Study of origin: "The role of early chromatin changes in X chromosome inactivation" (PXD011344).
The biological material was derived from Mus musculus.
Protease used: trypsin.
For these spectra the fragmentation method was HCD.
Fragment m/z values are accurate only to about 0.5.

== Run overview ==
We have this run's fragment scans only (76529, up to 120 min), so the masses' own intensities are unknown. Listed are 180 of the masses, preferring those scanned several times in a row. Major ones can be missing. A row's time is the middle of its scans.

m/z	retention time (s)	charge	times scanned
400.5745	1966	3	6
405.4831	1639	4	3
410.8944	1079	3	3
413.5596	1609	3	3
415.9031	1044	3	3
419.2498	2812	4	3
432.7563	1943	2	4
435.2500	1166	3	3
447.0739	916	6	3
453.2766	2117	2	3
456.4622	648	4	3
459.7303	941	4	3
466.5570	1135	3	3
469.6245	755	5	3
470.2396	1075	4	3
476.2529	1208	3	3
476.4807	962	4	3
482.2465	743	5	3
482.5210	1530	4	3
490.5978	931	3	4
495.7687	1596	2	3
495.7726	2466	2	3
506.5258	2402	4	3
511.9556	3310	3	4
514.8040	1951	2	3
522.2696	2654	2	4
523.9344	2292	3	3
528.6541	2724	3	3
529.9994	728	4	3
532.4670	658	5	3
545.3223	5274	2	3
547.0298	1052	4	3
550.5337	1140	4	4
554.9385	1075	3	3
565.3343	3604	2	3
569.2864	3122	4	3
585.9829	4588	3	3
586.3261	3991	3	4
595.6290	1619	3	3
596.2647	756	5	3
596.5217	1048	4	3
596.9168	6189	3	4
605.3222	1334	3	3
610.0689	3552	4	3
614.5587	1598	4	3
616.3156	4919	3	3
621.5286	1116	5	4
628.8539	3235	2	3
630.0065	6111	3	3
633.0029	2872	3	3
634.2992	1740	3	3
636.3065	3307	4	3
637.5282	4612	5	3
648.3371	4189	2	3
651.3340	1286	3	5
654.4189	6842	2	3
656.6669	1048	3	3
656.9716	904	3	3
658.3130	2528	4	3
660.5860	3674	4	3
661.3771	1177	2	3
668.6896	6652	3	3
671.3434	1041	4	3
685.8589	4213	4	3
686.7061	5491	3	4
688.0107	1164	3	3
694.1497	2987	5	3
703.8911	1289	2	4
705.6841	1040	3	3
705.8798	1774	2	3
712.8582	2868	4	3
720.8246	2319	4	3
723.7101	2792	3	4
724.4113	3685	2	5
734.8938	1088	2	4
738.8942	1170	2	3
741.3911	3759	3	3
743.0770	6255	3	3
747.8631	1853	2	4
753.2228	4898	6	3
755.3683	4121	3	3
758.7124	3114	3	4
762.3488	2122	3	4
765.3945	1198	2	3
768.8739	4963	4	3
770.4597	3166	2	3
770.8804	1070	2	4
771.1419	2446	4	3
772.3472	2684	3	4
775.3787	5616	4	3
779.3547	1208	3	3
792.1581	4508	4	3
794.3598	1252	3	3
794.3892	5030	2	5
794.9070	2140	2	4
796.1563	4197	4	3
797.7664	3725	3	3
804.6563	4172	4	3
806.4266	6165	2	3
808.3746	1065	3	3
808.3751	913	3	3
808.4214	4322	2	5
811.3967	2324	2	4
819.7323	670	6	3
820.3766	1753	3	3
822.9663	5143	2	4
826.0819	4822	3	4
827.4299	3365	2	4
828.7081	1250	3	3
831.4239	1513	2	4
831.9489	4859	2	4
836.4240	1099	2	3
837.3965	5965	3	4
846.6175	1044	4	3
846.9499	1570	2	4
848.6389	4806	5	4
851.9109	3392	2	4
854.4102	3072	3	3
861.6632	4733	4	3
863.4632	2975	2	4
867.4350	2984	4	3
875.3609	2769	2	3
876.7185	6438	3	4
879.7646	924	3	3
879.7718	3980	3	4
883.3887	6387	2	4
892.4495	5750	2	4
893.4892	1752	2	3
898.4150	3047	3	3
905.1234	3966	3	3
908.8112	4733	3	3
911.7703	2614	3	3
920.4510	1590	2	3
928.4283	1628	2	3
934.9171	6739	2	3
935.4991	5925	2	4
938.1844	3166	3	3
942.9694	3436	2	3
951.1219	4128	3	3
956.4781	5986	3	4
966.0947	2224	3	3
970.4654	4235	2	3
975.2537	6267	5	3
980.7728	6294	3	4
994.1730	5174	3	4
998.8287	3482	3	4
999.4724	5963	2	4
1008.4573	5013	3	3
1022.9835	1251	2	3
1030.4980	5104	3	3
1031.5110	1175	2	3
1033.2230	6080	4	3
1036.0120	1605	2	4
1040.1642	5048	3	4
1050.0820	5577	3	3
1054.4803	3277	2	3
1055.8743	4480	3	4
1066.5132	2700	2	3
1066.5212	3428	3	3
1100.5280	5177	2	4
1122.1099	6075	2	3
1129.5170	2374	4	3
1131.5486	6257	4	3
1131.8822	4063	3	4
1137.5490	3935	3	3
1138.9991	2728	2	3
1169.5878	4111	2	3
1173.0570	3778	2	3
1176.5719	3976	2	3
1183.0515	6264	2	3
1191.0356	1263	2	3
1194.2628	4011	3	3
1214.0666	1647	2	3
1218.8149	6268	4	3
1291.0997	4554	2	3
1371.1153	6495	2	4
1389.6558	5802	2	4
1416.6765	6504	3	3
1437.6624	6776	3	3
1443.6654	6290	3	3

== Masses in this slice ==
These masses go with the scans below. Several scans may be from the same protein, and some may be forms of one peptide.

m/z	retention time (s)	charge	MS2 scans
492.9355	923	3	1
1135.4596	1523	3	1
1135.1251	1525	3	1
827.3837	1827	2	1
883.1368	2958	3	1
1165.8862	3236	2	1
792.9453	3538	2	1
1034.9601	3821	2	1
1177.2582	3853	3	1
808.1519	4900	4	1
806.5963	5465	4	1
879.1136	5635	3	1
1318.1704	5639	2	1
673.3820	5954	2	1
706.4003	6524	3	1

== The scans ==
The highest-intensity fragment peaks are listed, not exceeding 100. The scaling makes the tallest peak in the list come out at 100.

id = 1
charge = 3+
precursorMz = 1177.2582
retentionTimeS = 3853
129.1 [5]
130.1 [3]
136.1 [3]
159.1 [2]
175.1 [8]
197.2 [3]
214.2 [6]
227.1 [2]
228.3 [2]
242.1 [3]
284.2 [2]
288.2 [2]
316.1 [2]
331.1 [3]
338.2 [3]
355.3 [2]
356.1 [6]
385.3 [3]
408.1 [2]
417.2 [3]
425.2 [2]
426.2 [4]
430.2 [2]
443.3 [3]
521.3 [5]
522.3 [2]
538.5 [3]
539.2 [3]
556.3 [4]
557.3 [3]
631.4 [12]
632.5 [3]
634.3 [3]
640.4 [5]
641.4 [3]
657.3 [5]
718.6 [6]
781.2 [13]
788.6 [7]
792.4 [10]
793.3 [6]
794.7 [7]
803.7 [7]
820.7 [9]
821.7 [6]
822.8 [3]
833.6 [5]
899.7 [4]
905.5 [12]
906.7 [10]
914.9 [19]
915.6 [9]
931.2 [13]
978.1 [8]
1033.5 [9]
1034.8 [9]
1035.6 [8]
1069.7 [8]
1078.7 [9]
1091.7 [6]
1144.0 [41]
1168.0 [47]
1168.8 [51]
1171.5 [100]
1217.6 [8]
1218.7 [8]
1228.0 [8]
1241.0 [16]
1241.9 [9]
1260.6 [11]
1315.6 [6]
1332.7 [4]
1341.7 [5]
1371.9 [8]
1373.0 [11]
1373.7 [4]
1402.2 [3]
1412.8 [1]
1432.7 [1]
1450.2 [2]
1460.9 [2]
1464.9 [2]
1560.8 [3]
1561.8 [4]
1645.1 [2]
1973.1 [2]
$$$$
Plausible peptides:
- QILELEERHSAEVAGYQDSIGQLESDLRNTK selected as M+1 [fairly high]
Assignments:
mz,ion
631.4,y5
1260.6,y11
1078.7,b19^2
1034.8,b18^2
1228.0,b22^2
1218.7,b22-H2O^2 or b10-NH3
1217.6,b10-H2O
803.7,b14^2
214.2,a2
718.6,b12^2
833.6,y7
129.1,y1-H2O
632.5,y5 isotope
242.1,b2
136.1,immonium Y
1402.2,y25^2
417.2,y7^2
338.2,b3-NH3
538.5,y9^2
355.3,b3
1460.9,y13

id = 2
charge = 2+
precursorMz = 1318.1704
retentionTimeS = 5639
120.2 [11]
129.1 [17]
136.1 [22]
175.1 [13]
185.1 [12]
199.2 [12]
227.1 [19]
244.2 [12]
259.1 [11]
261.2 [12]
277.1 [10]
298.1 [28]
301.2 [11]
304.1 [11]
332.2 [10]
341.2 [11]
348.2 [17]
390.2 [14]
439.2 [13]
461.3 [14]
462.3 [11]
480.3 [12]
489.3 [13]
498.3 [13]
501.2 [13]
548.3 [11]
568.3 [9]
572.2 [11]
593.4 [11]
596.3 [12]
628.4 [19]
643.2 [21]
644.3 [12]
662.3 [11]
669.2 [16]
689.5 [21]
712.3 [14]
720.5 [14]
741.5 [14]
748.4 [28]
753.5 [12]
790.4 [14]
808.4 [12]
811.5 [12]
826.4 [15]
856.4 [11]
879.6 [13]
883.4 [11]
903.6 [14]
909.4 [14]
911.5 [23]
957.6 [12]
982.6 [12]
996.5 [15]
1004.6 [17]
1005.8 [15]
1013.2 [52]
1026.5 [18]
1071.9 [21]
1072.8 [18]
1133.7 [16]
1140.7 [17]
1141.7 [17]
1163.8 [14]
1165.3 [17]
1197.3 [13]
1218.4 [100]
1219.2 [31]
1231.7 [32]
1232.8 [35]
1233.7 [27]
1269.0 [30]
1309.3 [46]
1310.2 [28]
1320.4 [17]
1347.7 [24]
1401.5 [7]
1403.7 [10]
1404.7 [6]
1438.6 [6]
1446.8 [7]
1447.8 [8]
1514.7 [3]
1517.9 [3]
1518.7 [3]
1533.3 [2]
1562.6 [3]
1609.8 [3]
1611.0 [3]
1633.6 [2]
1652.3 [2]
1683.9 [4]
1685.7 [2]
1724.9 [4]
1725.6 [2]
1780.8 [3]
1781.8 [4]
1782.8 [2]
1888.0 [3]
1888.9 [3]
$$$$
Plausible peptides:
- VTPEALHYDYVDVETLTSIVSAGR [high]
Assignments:
mz,ion
1218.4,y22^2
1013.2,y18^2
1309.3,precursor-H2O^2
1232.8,y12
1269.0,y23^2
298.1,b3
748.4,b7
1233.7,y12 isotope
1347.7,y13
911.5,b8
136.1,immonium Y
689.5,y7
1026.5,b9
1004.6,y10
1133.7,y11
390.2,y4
903.6,y9
720.5,a7
790.4,y8
175.1,y1
498.3,b5
489.3,y5
480.3,b5-H2O
883.4,a8
593.4,b6-H2O
1403.7,b12
1447.8,y14 isotope
1446.8,y14
1404.7,b12 isotope
1724.9,y16
1611.0,y15 isotope
1888.0,y17
1609.8,y15
1888.9,y17 isotope

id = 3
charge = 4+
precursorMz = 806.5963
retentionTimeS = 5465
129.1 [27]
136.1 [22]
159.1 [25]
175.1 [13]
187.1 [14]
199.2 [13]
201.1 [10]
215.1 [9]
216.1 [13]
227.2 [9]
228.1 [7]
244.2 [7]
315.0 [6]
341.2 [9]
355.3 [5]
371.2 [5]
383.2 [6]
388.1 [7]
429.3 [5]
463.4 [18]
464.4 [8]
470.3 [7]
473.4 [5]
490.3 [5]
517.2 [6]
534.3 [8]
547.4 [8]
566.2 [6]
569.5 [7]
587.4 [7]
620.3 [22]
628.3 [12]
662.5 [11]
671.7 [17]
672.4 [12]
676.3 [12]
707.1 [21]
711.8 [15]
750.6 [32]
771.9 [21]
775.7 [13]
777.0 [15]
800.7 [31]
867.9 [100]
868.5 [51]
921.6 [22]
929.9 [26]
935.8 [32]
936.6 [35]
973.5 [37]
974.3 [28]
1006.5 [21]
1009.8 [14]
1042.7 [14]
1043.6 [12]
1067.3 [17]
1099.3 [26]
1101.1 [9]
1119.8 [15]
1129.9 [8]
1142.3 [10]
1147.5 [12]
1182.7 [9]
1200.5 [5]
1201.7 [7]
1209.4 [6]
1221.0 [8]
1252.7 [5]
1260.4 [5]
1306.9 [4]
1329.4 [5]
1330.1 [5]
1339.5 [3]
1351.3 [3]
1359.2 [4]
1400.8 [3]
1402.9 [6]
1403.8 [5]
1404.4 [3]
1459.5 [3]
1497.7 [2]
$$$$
Plausible peptides: none found

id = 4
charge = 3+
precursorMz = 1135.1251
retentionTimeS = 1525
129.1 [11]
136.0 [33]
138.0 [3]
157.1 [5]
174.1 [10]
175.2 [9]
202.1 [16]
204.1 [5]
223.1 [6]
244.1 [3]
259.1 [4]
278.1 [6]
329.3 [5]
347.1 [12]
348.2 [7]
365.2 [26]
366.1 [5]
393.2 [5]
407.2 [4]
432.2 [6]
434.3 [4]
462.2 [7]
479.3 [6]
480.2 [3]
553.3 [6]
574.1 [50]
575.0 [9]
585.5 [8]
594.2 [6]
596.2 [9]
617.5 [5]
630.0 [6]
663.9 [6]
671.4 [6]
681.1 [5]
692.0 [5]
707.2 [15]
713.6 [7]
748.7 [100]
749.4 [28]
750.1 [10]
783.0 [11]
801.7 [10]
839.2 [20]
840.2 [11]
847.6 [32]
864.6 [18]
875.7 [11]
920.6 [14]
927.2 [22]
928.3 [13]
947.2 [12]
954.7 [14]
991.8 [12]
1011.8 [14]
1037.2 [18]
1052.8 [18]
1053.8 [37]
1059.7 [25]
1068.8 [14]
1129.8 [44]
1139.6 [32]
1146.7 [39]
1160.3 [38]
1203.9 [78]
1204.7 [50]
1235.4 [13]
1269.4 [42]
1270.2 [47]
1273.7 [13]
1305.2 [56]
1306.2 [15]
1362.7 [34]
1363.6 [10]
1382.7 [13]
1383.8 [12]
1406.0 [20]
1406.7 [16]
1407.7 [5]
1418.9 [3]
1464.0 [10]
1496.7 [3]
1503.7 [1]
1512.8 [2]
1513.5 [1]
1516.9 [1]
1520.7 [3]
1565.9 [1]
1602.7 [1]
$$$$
Plausible peptides:
- NSYNDSDAMSSSYESYDEEEEEEKGRQPK [high]
Assignments:
mz,ion
1203.9,y20^2
1269.4,y21^2
1160.3,y19^2
136.0,immonium Y
365.2,b3
927.2,y15^2
1406.0,y24^2
202.1,b2
991.8,y16^2
347.1,b3-H2O
129.1,y1-H2O
174.1,a2
585.5,y5
713.6,y6
462.2,b4-NH3
479.3,b4
594.2,b5
681.1,b6
366.1,b3 isotope
244.1,y2
1602.7,y13

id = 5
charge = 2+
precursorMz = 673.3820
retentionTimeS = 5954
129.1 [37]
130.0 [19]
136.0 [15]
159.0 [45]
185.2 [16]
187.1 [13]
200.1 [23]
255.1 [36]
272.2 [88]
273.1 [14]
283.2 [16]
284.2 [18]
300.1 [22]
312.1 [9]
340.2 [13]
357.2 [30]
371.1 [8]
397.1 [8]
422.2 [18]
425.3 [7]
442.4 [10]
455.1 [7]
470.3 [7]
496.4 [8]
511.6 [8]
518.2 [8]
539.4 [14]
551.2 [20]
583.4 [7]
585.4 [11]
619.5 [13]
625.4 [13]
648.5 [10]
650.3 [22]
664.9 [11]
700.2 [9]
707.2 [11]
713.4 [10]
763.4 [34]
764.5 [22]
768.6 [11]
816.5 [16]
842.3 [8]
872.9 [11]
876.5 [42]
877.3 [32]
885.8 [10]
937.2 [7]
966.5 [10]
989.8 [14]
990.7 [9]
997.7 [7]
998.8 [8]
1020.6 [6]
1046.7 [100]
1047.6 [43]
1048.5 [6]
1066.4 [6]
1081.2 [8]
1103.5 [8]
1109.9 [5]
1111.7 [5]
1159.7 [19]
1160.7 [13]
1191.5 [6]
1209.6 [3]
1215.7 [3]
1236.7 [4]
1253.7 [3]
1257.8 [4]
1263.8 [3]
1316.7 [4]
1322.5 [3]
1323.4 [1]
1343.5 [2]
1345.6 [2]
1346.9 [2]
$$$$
Plausible peptides:
- WLGLLLVEMGSK [high]
Assignments:
mz,ion
1046.7,y10
272.2,a2
1047.6,y10 isotope
876.5,y8
129.1,y1-H2O
763.4,y7
357.2,b3
300.1,b2
764.5,y7 isotope
650.3,y6
551.2,y5
1159.7,y11
422.2,y4
283.2,b2-NH3
1160.7,y11 isotope
340.2,b3-NH3
442.4,a4
583.4,b5
470.3,b4

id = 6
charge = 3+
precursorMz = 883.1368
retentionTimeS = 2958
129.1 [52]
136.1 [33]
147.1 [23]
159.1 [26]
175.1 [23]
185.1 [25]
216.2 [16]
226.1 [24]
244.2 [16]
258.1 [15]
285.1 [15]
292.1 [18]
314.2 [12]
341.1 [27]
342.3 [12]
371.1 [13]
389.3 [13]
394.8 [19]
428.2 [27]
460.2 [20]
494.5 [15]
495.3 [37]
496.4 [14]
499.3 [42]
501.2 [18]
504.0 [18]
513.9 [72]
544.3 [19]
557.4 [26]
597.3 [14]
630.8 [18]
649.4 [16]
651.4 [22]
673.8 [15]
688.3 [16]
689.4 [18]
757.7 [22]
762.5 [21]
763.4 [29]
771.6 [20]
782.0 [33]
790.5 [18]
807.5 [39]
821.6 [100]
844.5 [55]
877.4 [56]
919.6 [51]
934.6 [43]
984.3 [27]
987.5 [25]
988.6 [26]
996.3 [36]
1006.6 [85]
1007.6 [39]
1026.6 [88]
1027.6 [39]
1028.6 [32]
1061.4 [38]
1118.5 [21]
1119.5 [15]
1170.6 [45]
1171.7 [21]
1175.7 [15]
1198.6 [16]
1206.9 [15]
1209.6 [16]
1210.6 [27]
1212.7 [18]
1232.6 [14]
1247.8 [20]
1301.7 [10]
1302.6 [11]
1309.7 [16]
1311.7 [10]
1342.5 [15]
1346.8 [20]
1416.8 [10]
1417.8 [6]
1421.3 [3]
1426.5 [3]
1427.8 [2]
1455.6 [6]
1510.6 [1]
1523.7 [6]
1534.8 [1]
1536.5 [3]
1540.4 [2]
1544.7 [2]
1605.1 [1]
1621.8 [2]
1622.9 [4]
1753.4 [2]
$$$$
Plausible peptides:
- RQPIPTLLSPQDMGSPGGSALGSPRK [high]
Assignments:
mz,ion
821.6,y17^2
1026.6,y11
1006.6,b9
513.9,y11^2
877.4,precursor-H2O^3
129.1,a1 or y1-H2O
919.6,b8
1170.6,y13
1027.6,y11 isotope
1007.6,b9 isotope
495.3,b4
996.3,b20^2
557.4,y12^2
988.6,b9-H2O
147.1,y1
651.4,y14^2
1171.7,y13 isotope
460.2,b8^2
1346.8,b12
544.3,y5
504.0,b9^2
244.2,y4^2
285.1,b2
496.4,b4 isotope
1416.8,y15
1301.7,y14
1417.8,y15 isotope
1621.8,b15
1544.7,y16
1534.8,b14

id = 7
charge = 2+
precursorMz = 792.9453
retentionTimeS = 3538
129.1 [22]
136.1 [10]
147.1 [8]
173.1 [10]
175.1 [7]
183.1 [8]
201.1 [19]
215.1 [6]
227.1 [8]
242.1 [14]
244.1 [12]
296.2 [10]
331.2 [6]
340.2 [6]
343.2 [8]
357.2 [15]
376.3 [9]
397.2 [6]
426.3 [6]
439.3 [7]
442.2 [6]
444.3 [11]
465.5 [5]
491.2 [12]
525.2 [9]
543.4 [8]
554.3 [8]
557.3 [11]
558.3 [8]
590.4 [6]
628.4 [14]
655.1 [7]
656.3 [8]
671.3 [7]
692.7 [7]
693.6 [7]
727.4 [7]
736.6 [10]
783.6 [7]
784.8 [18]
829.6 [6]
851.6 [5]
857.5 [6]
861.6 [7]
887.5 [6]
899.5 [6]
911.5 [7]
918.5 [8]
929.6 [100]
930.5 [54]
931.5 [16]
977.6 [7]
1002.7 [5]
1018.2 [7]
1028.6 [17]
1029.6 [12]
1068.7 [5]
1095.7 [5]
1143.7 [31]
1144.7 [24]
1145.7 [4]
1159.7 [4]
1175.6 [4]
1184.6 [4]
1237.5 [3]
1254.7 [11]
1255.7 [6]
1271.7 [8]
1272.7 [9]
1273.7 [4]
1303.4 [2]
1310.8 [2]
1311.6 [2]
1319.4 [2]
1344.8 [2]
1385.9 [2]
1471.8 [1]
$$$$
Plausible peptides:
- LSLQDVPELVDTKK [high]
Assignments:
mz,ion
929.6,y8
930.5,y8 isotope
1143.7,y10
1144.7,y10 isotope
129.1,y1-H2O
201.1,b2
1028.6,y9
628.4,a6
491.2,y4
1029.6,y9 isotope
557.3,b5
1254.7,y11-NH3
296.2,b3-H2O
173.1,a2
736.6,y13^2
376.3,y3
1271.7,y11
656.3,b6
183.1,b2-H2O
147.1,y1
727.4,y13-H2O^2
911.5,y8-H2O
977.6,b9-H2O
590.4,y5
1255.7,y11-NH3 isotope
442.2,b4
465.5,y8^2
1310.8,b12
1311.6,b12 isotope
1471.8,y13

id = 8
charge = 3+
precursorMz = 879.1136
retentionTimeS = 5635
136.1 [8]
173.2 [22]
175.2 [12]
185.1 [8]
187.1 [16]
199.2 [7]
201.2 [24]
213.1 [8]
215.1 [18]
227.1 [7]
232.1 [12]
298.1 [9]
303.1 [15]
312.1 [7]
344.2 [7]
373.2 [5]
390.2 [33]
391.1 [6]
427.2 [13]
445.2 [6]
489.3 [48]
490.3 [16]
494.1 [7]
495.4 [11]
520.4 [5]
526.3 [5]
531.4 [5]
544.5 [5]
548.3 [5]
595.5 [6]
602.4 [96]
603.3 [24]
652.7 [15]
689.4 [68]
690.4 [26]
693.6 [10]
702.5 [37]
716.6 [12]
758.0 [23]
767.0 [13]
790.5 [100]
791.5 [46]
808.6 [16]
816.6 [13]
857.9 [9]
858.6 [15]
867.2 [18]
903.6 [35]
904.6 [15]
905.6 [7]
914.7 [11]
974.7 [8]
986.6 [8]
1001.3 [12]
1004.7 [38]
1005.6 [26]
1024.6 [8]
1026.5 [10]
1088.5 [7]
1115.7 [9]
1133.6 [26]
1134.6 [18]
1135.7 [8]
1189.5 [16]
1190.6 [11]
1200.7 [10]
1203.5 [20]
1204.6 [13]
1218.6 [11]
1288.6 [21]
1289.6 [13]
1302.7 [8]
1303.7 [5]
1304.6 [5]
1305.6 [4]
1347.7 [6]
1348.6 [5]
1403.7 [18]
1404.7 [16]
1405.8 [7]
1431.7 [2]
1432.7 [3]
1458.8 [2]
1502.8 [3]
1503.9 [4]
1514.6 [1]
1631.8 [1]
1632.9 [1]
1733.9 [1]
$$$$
Same neutral mass as scan 2, at another charge and at about the same time. The peaks in common include scan 2's y5, y7, y8, y9, y10, y11, y13 and y22^2.
Plausible peptides:
- VTPEALHYDYVDVETLTSIVSAGR [high]
Assignments:
mz,ion
790.5,y8
602.4,y6
689.4,y7
489.3,y5
791.5,y8 isotope
1004.7,y10
702.5,b12^2
903.6,y9
390.2,y4
1133.6,y11
690.4,y7 isotope
1005.6,y10 isotope
201.2,b2
603.3,y6 isotope
173.2,a2
1288.6,b11
215.1,y2-NH3
1134.6,y11 isotope
1403.7,b12
867.2,b15^2
1404.7,b12 isotope
490.3,y5 isotope
1189.5,b10
904.6,y9 isotope
303.1,y3
1289.6,b11 isotope
816.6,b14^2
427.2,b4
175.2,y1
232.1,y2
1190.6,b10 isotope
1218.6,y22^2
914.7,b16-H2O^2
693.6,b12-H2O^2
1026.5,b9
1115.7,y11-H2O
298.1,b3
857.9,b15-H2O^2
136.1,immonium Y
986.6,y10-H2O
391.1,y4 isotope
1347.7,y13
595.5,b10^2
1348.6,y13 isotope
373.2,y4-NH3
1502.8,b13
1632.9,b14 isotope
1631.8,b14

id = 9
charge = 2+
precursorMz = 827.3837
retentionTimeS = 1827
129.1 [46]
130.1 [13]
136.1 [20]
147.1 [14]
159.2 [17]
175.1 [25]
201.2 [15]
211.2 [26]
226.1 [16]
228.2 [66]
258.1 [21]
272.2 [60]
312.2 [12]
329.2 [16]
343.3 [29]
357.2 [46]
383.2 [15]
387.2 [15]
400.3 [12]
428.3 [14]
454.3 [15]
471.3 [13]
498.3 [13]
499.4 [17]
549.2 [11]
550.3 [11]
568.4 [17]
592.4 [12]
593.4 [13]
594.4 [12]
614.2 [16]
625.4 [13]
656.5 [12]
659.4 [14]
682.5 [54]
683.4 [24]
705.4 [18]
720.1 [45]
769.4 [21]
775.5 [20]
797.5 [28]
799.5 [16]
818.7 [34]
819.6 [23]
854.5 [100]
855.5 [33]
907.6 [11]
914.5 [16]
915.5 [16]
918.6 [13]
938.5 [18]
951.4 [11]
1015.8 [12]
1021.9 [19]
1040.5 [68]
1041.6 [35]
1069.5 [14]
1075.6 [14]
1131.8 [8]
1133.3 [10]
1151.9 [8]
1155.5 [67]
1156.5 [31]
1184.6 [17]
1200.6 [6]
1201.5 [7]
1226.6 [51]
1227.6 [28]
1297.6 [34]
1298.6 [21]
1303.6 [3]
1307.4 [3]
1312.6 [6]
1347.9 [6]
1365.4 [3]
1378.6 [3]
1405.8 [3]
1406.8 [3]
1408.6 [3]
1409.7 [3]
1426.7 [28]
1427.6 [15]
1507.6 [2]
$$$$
Plausible peptides:
- VQEAADWGDGGPQAPR [high]
Assignments:
mz,ion
854.5,y9
1040.5,y10
1155.5,y11
228.2,b2
272.2,y2
682.5,y7
1226.6,y12
357.2,b3
1041.6,y10 isotope
1297.6,y13
818.7,precursor-H2O^2
855.5,y9 isotope
1156.5,y11 isotope
343.3,y3
1426.7,y14
797.5,y8
1227.6,y12 isotope
211.2,b2-NH3
175.1,y1
683.4,y7 isotope
1298.6,y13 isotope
568.4,y5
159.2,immonium W
499.4,b5
614.2,b6
329.2,a3
1427.6,y14 isotope
454.3,y4-NH3
1069.5,b11-NH3
428.3,b4
471.3,y4
625.4,y6
400.3,a4
1408.6,y14-H2O
1409.7,y14-H2O isotope

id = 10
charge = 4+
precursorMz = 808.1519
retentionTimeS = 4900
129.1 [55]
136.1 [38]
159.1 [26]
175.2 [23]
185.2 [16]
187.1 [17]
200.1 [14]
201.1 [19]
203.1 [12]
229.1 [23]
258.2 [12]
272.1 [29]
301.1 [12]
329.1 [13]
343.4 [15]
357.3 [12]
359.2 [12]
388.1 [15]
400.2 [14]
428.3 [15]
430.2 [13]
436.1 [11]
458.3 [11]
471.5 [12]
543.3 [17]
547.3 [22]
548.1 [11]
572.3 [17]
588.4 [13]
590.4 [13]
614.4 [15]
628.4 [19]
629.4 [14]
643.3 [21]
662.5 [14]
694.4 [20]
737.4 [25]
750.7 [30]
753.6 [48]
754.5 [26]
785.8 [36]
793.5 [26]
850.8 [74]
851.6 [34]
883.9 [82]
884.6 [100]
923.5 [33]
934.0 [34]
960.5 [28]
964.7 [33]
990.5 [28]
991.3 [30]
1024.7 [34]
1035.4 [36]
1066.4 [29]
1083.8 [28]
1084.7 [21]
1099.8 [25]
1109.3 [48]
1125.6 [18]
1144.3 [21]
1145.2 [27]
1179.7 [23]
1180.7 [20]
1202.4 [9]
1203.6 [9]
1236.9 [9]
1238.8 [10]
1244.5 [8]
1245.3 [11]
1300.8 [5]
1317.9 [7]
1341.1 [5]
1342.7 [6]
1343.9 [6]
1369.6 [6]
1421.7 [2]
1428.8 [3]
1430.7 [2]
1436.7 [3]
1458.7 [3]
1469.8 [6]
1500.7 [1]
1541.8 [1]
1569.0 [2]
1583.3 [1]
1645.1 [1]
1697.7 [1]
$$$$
Plausible peptides: unidentified

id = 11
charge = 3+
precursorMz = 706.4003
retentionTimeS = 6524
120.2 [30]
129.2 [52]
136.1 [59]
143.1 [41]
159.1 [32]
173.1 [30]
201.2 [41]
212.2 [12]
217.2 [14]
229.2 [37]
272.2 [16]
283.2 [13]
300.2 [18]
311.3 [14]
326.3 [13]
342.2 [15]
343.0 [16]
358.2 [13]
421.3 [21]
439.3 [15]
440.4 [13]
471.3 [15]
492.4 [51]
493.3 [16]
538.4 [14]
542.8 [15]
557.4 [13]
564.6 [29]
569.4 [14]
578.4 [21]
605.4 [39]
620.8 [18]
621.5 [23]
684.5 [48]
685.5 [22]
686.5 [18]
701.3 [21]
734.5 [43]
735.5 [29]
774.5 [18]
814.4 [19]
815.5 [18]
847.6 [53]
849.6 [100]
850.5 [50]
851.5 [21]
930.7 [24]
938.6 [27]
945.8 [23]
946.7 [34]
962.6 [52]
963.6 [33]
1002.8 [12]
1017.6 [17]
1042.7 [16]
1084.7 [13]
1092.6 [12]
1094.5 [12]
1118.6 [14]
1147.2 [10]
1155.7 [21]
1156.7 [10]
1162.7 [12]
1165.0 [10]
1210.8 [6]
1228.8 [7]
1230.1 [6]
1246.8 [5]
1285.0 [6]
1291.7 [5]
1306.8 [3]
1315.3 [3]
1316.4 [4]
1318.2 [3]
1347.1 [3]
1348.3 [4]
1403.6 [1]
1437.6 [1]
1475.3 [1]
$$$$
Plausible peptides:
- LDLEKKVESLLDELAFVR [high]
Assignments:
mz,ion
849.6,y7
962.6,y8
492.4,y4
850.5,y7 isotope
734.5,y6
201.2,a2
605.4,y5
229.2,b2
963.6,y8 isotope
120.2,immonium F
938.6,b8-NH3
578.4,b10^2
421.3,y3
1155.7,b10
300.2,b5^2
1042.7,b9
493.3,y4 isotope
542.8,b14^3
471.3,b4
342.2,b3
538.4,y9^2
569.4,b10-H2O^2
1002.8,y17^2
1162.7,y10
1156.7,b10 isotope
1291.7,y11

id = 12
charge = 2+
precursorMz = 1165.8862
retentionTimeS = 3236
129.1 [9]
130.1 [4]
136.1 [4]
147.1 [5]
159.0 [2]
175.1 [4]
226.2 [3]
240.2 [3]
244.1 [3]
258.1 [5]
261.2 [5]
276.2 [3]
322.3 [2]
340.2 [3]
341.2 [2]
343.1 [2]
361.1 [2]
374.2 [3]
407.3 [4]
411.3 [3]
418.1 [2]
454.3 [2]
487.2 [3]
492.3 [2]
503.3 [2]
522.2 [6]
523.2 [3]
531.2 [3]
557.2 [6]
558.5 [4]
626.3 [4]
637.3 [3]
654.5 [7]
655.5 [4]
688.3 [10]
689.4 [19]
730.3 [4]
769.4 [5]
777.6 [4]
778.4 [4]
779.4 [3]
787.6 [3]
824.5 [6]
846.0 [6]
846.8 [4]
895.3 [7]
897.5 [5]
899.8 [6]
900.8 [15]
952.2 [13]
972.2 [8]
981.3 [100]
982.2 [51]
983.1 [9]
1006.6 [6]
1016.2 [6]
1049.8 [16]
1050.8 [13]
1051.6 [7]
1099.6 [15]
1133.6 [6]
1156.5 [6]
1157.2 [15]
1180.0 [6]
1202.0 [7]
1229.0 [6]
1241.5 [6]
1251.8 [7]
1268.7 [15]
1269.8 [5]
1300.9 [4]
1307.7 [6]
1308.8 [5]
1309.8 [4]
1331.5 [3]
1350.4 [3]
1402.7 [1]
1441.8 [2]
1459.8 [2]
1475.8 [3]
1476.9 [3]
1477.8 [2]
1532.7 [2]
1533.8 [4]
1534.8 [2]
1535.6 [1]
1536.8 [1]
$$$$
Plausible peptides: none found

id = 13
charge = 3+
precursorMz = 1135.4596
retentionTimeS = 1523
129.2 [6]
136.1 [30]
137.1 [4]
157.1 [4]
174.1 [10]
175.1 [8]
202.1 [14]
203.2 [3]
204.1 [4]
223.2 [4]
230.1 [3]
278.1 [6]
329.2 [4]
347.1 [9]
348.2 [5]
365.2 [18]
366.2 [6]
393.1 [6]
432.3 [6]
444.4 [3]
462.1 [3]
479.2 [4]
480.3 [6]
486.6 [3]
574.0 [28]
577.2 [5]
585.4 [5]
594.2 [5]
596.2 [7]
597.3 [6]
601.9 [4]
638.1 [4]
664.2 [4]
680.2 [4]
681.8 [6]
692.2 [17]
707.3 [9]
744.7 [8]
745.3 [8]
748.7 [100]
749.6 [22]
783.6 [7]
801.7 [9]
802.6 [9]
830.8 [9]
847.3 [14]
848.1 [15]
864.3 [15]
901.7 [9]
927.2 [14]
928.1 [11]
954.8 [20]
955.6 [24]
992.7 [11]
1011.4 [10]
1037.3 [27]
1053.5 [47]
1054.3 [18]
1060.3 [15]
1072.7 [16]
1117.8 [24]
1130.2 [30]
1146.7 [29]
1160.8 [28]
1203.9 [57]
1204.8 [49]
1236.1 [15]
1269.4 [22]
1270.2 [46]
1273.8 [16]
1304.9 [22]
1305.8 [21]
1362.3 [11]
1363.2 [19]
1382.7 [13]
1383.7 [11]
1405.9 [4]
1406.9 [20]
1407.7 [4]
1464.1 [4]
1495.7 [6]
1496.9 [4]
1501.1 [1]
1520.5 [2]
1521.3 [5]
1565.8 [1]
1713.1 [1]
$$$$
Plausible peptides:
- NSYNDSDAMSSSYESYDEEEEEEKGRQPK selected as M+1 [medium]
- NSYNDSDAMSSSYESYDEEEEEEKGRQ(+0.98)PK [very low]
Assignments (first sequence):
mz,ion
1203.9,y20^2
136.1,immonium Y
1304.9,y22^2
1269.4,y21^2
365.2,b3
202.1,b2
927.2,y15^2
1362.3,y23^2
1011.4,b26^3
174.1,a2
347.1,b3-H2O
901.7,b16^2
129.2,y1-H2O
366.2,b3 isotope
594.2,b5
577.2,b5-NH3
585.4,y5
479.2,b4
664.2,b6-NH3
1405.9,y24^2
462.1,b4-NH3
486.6,y8^2
1520.5,y26^2

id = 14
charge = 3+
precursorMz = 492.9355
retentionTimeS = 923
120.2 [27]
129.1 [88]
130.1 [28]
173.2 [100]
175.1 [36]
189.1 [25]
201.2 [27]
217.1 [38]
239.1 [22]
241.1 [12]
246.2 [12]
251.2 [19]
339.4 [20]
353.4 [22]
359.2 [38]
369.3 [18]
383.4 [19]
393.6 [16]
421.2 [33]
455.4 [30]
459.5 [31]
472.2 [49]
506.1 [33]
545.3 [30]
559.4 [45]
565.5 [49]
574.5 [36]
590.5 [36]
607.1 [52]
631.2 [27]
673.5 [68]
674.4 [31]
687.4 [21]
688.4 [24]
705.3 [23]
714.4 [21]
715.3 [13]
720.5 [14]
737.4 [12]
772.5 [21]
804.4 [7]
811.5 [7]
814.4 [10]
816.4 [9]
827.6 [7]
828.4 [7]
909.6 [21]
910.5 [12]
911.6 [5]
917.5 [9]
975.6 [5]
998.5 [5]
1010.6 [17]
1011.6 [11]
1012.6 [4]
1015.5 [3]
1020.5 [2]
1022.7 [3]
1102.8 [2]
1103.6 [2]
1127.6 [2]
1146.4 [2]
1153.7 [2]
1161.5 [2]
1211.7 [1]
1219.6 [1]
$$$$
Plausible peptides:
- TDLHTHVNSIALR [high]
Assignments:
mz,ion
673.5,y6
472.2,y4
559.4,y5
359.2,y3
217.1,b2
574.5,y10^2
175.1,y1
506.1,y9^2
421.2,y11^3
459.5,y12^3 or b8^2
674.4,y6 isotope
455.4,y8^2
631.2,y11^2
189.1,a2
688.4,y12^2
705.3,b6
353.4,b6^2
909.6,y8
772.5,y7
383.4,y10^3
1010.6,y9
910.5,y8 isotope
1011.6,y9 isotope
804.4,b7

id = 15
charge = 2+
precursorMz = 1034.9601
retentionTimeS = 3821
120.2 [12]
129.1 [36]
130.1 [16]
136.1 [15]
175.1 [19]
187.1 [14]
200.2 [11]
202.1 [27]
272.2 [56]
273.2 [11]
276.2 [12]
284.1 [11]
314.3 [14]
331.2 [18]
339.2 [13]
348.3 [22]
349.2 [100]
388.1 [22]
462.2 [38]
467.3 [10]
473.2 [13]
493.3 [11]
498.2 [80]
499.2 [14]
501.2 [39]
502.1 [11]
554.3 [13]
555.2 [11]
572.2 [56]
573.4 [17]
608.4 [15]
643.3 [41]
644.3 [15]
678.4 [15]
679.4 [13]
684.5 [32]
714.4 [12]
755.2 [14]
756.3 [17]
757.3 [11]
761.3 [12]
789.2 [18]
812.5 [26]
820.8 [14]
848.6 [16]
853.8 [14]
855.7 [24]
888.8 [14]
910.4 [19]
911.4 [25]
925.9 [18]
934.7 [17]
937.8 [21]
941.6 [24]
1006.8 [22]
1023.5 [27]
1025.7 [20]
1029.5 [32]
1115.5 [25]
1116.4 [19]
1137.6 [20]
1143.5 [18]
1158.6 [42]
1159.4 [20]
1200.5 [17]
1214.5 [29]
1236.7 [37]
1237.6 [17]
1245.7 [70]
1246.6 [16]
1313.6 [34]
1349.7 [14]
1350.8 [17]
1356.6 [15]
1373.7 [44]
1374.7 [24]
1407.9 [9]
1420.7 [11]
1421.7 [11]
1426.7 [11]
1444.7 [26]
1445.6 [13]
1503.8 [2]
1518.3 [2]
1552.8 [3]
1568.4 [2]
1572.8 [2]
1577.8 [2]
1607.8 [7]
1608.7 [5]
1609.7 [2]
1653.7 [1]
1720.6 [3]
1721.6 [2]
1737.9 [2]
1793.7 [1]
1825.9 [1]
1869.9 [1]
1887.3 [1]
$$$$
Plausible peptides:
- NSFLYAQSCQDQWPEPR [high]
Assignments:
mz,ion
349.2,b3
498.2,y4
1245.7,y10
272.2,y2
1373.7,y11
1158.6,y9
462.2,b4
684.5,y5
202.1,b2
1444.7,y12
812.5,y6
911.4,b8
1374.7,y11 isotope
1159.4,y9 isotope
175.1,y1
910.4,y7-NH3
331.2,b3-H2O
934.7,y15^2
1246.6,y10 isotope
1356.6,y11-NH3
678.4,b6-H2O
608.4,b5-NH3
136.1,immonium Y
499.2,y4 isotope
1445.6,y12 isotope
120.2,immonium F
1426.7,y12-H2O
1607.8,y13
1608.7,y13 isotope
1720.6,y14
1721.6,y14 isotope

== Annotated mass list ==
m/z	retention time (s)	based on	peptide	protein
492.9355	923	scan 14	TDLHTHVNSIALR	Afap1l1
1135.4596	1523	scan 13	NSYNDSDAMSSSYESYDEEEEEEKGRQPK selected as M+1 (uncertain)	Afap1l1
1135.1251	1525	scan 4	NSYNDSDAMSSSYESYDEEEEEEKGRQPK	Afap1l1
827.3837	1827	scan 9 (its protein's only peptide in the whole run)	VQEAADWGDGGPQAPR	Crybg2 (rests on one peptide)
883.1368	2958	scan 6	RQPIPTLLSPQDMGSPGGSALGSPRK	Srcin1
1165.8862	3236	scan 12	no label	-
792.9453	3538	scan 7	LSLQDVPELVDTKK	Rflnb
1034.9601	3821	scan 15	NSFLYAQSCQDQWPEPR	Afap1l1
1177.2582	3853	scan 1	QILELEERHSAEVAGYQDSIGQLESDLRNTK selected as M+1	Ina
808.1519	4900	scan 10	no label	-
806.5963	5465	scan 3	no label	-
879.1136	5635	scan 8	VTPEALHYDYVDVETLTSIVSAGR	Afap1l1
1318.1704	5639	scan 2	VTPEALHYDYVDVETLTSIVSAGR	Afap1l1
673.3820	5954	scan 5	WLGLLLVEMGSK	Afap1l1
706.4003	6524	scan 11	LDLEKKVESLLDELAFVR	Ina

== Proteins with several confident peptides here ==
- Scans 1 and 11: 2 peptides of Alpha-internexin (Ina, P46660). These scans cover residues 211-228 and 339-369 of its 501 residues.
- Scans 2, 4, 5, 8, 13, 14 and 15: 5 peptides of Actin filament-associated protein 1-like 1 (Afap1l1, Q8BZI0). These scans cover residues 177-205, 452-464 and 503-555 of its 768 residues.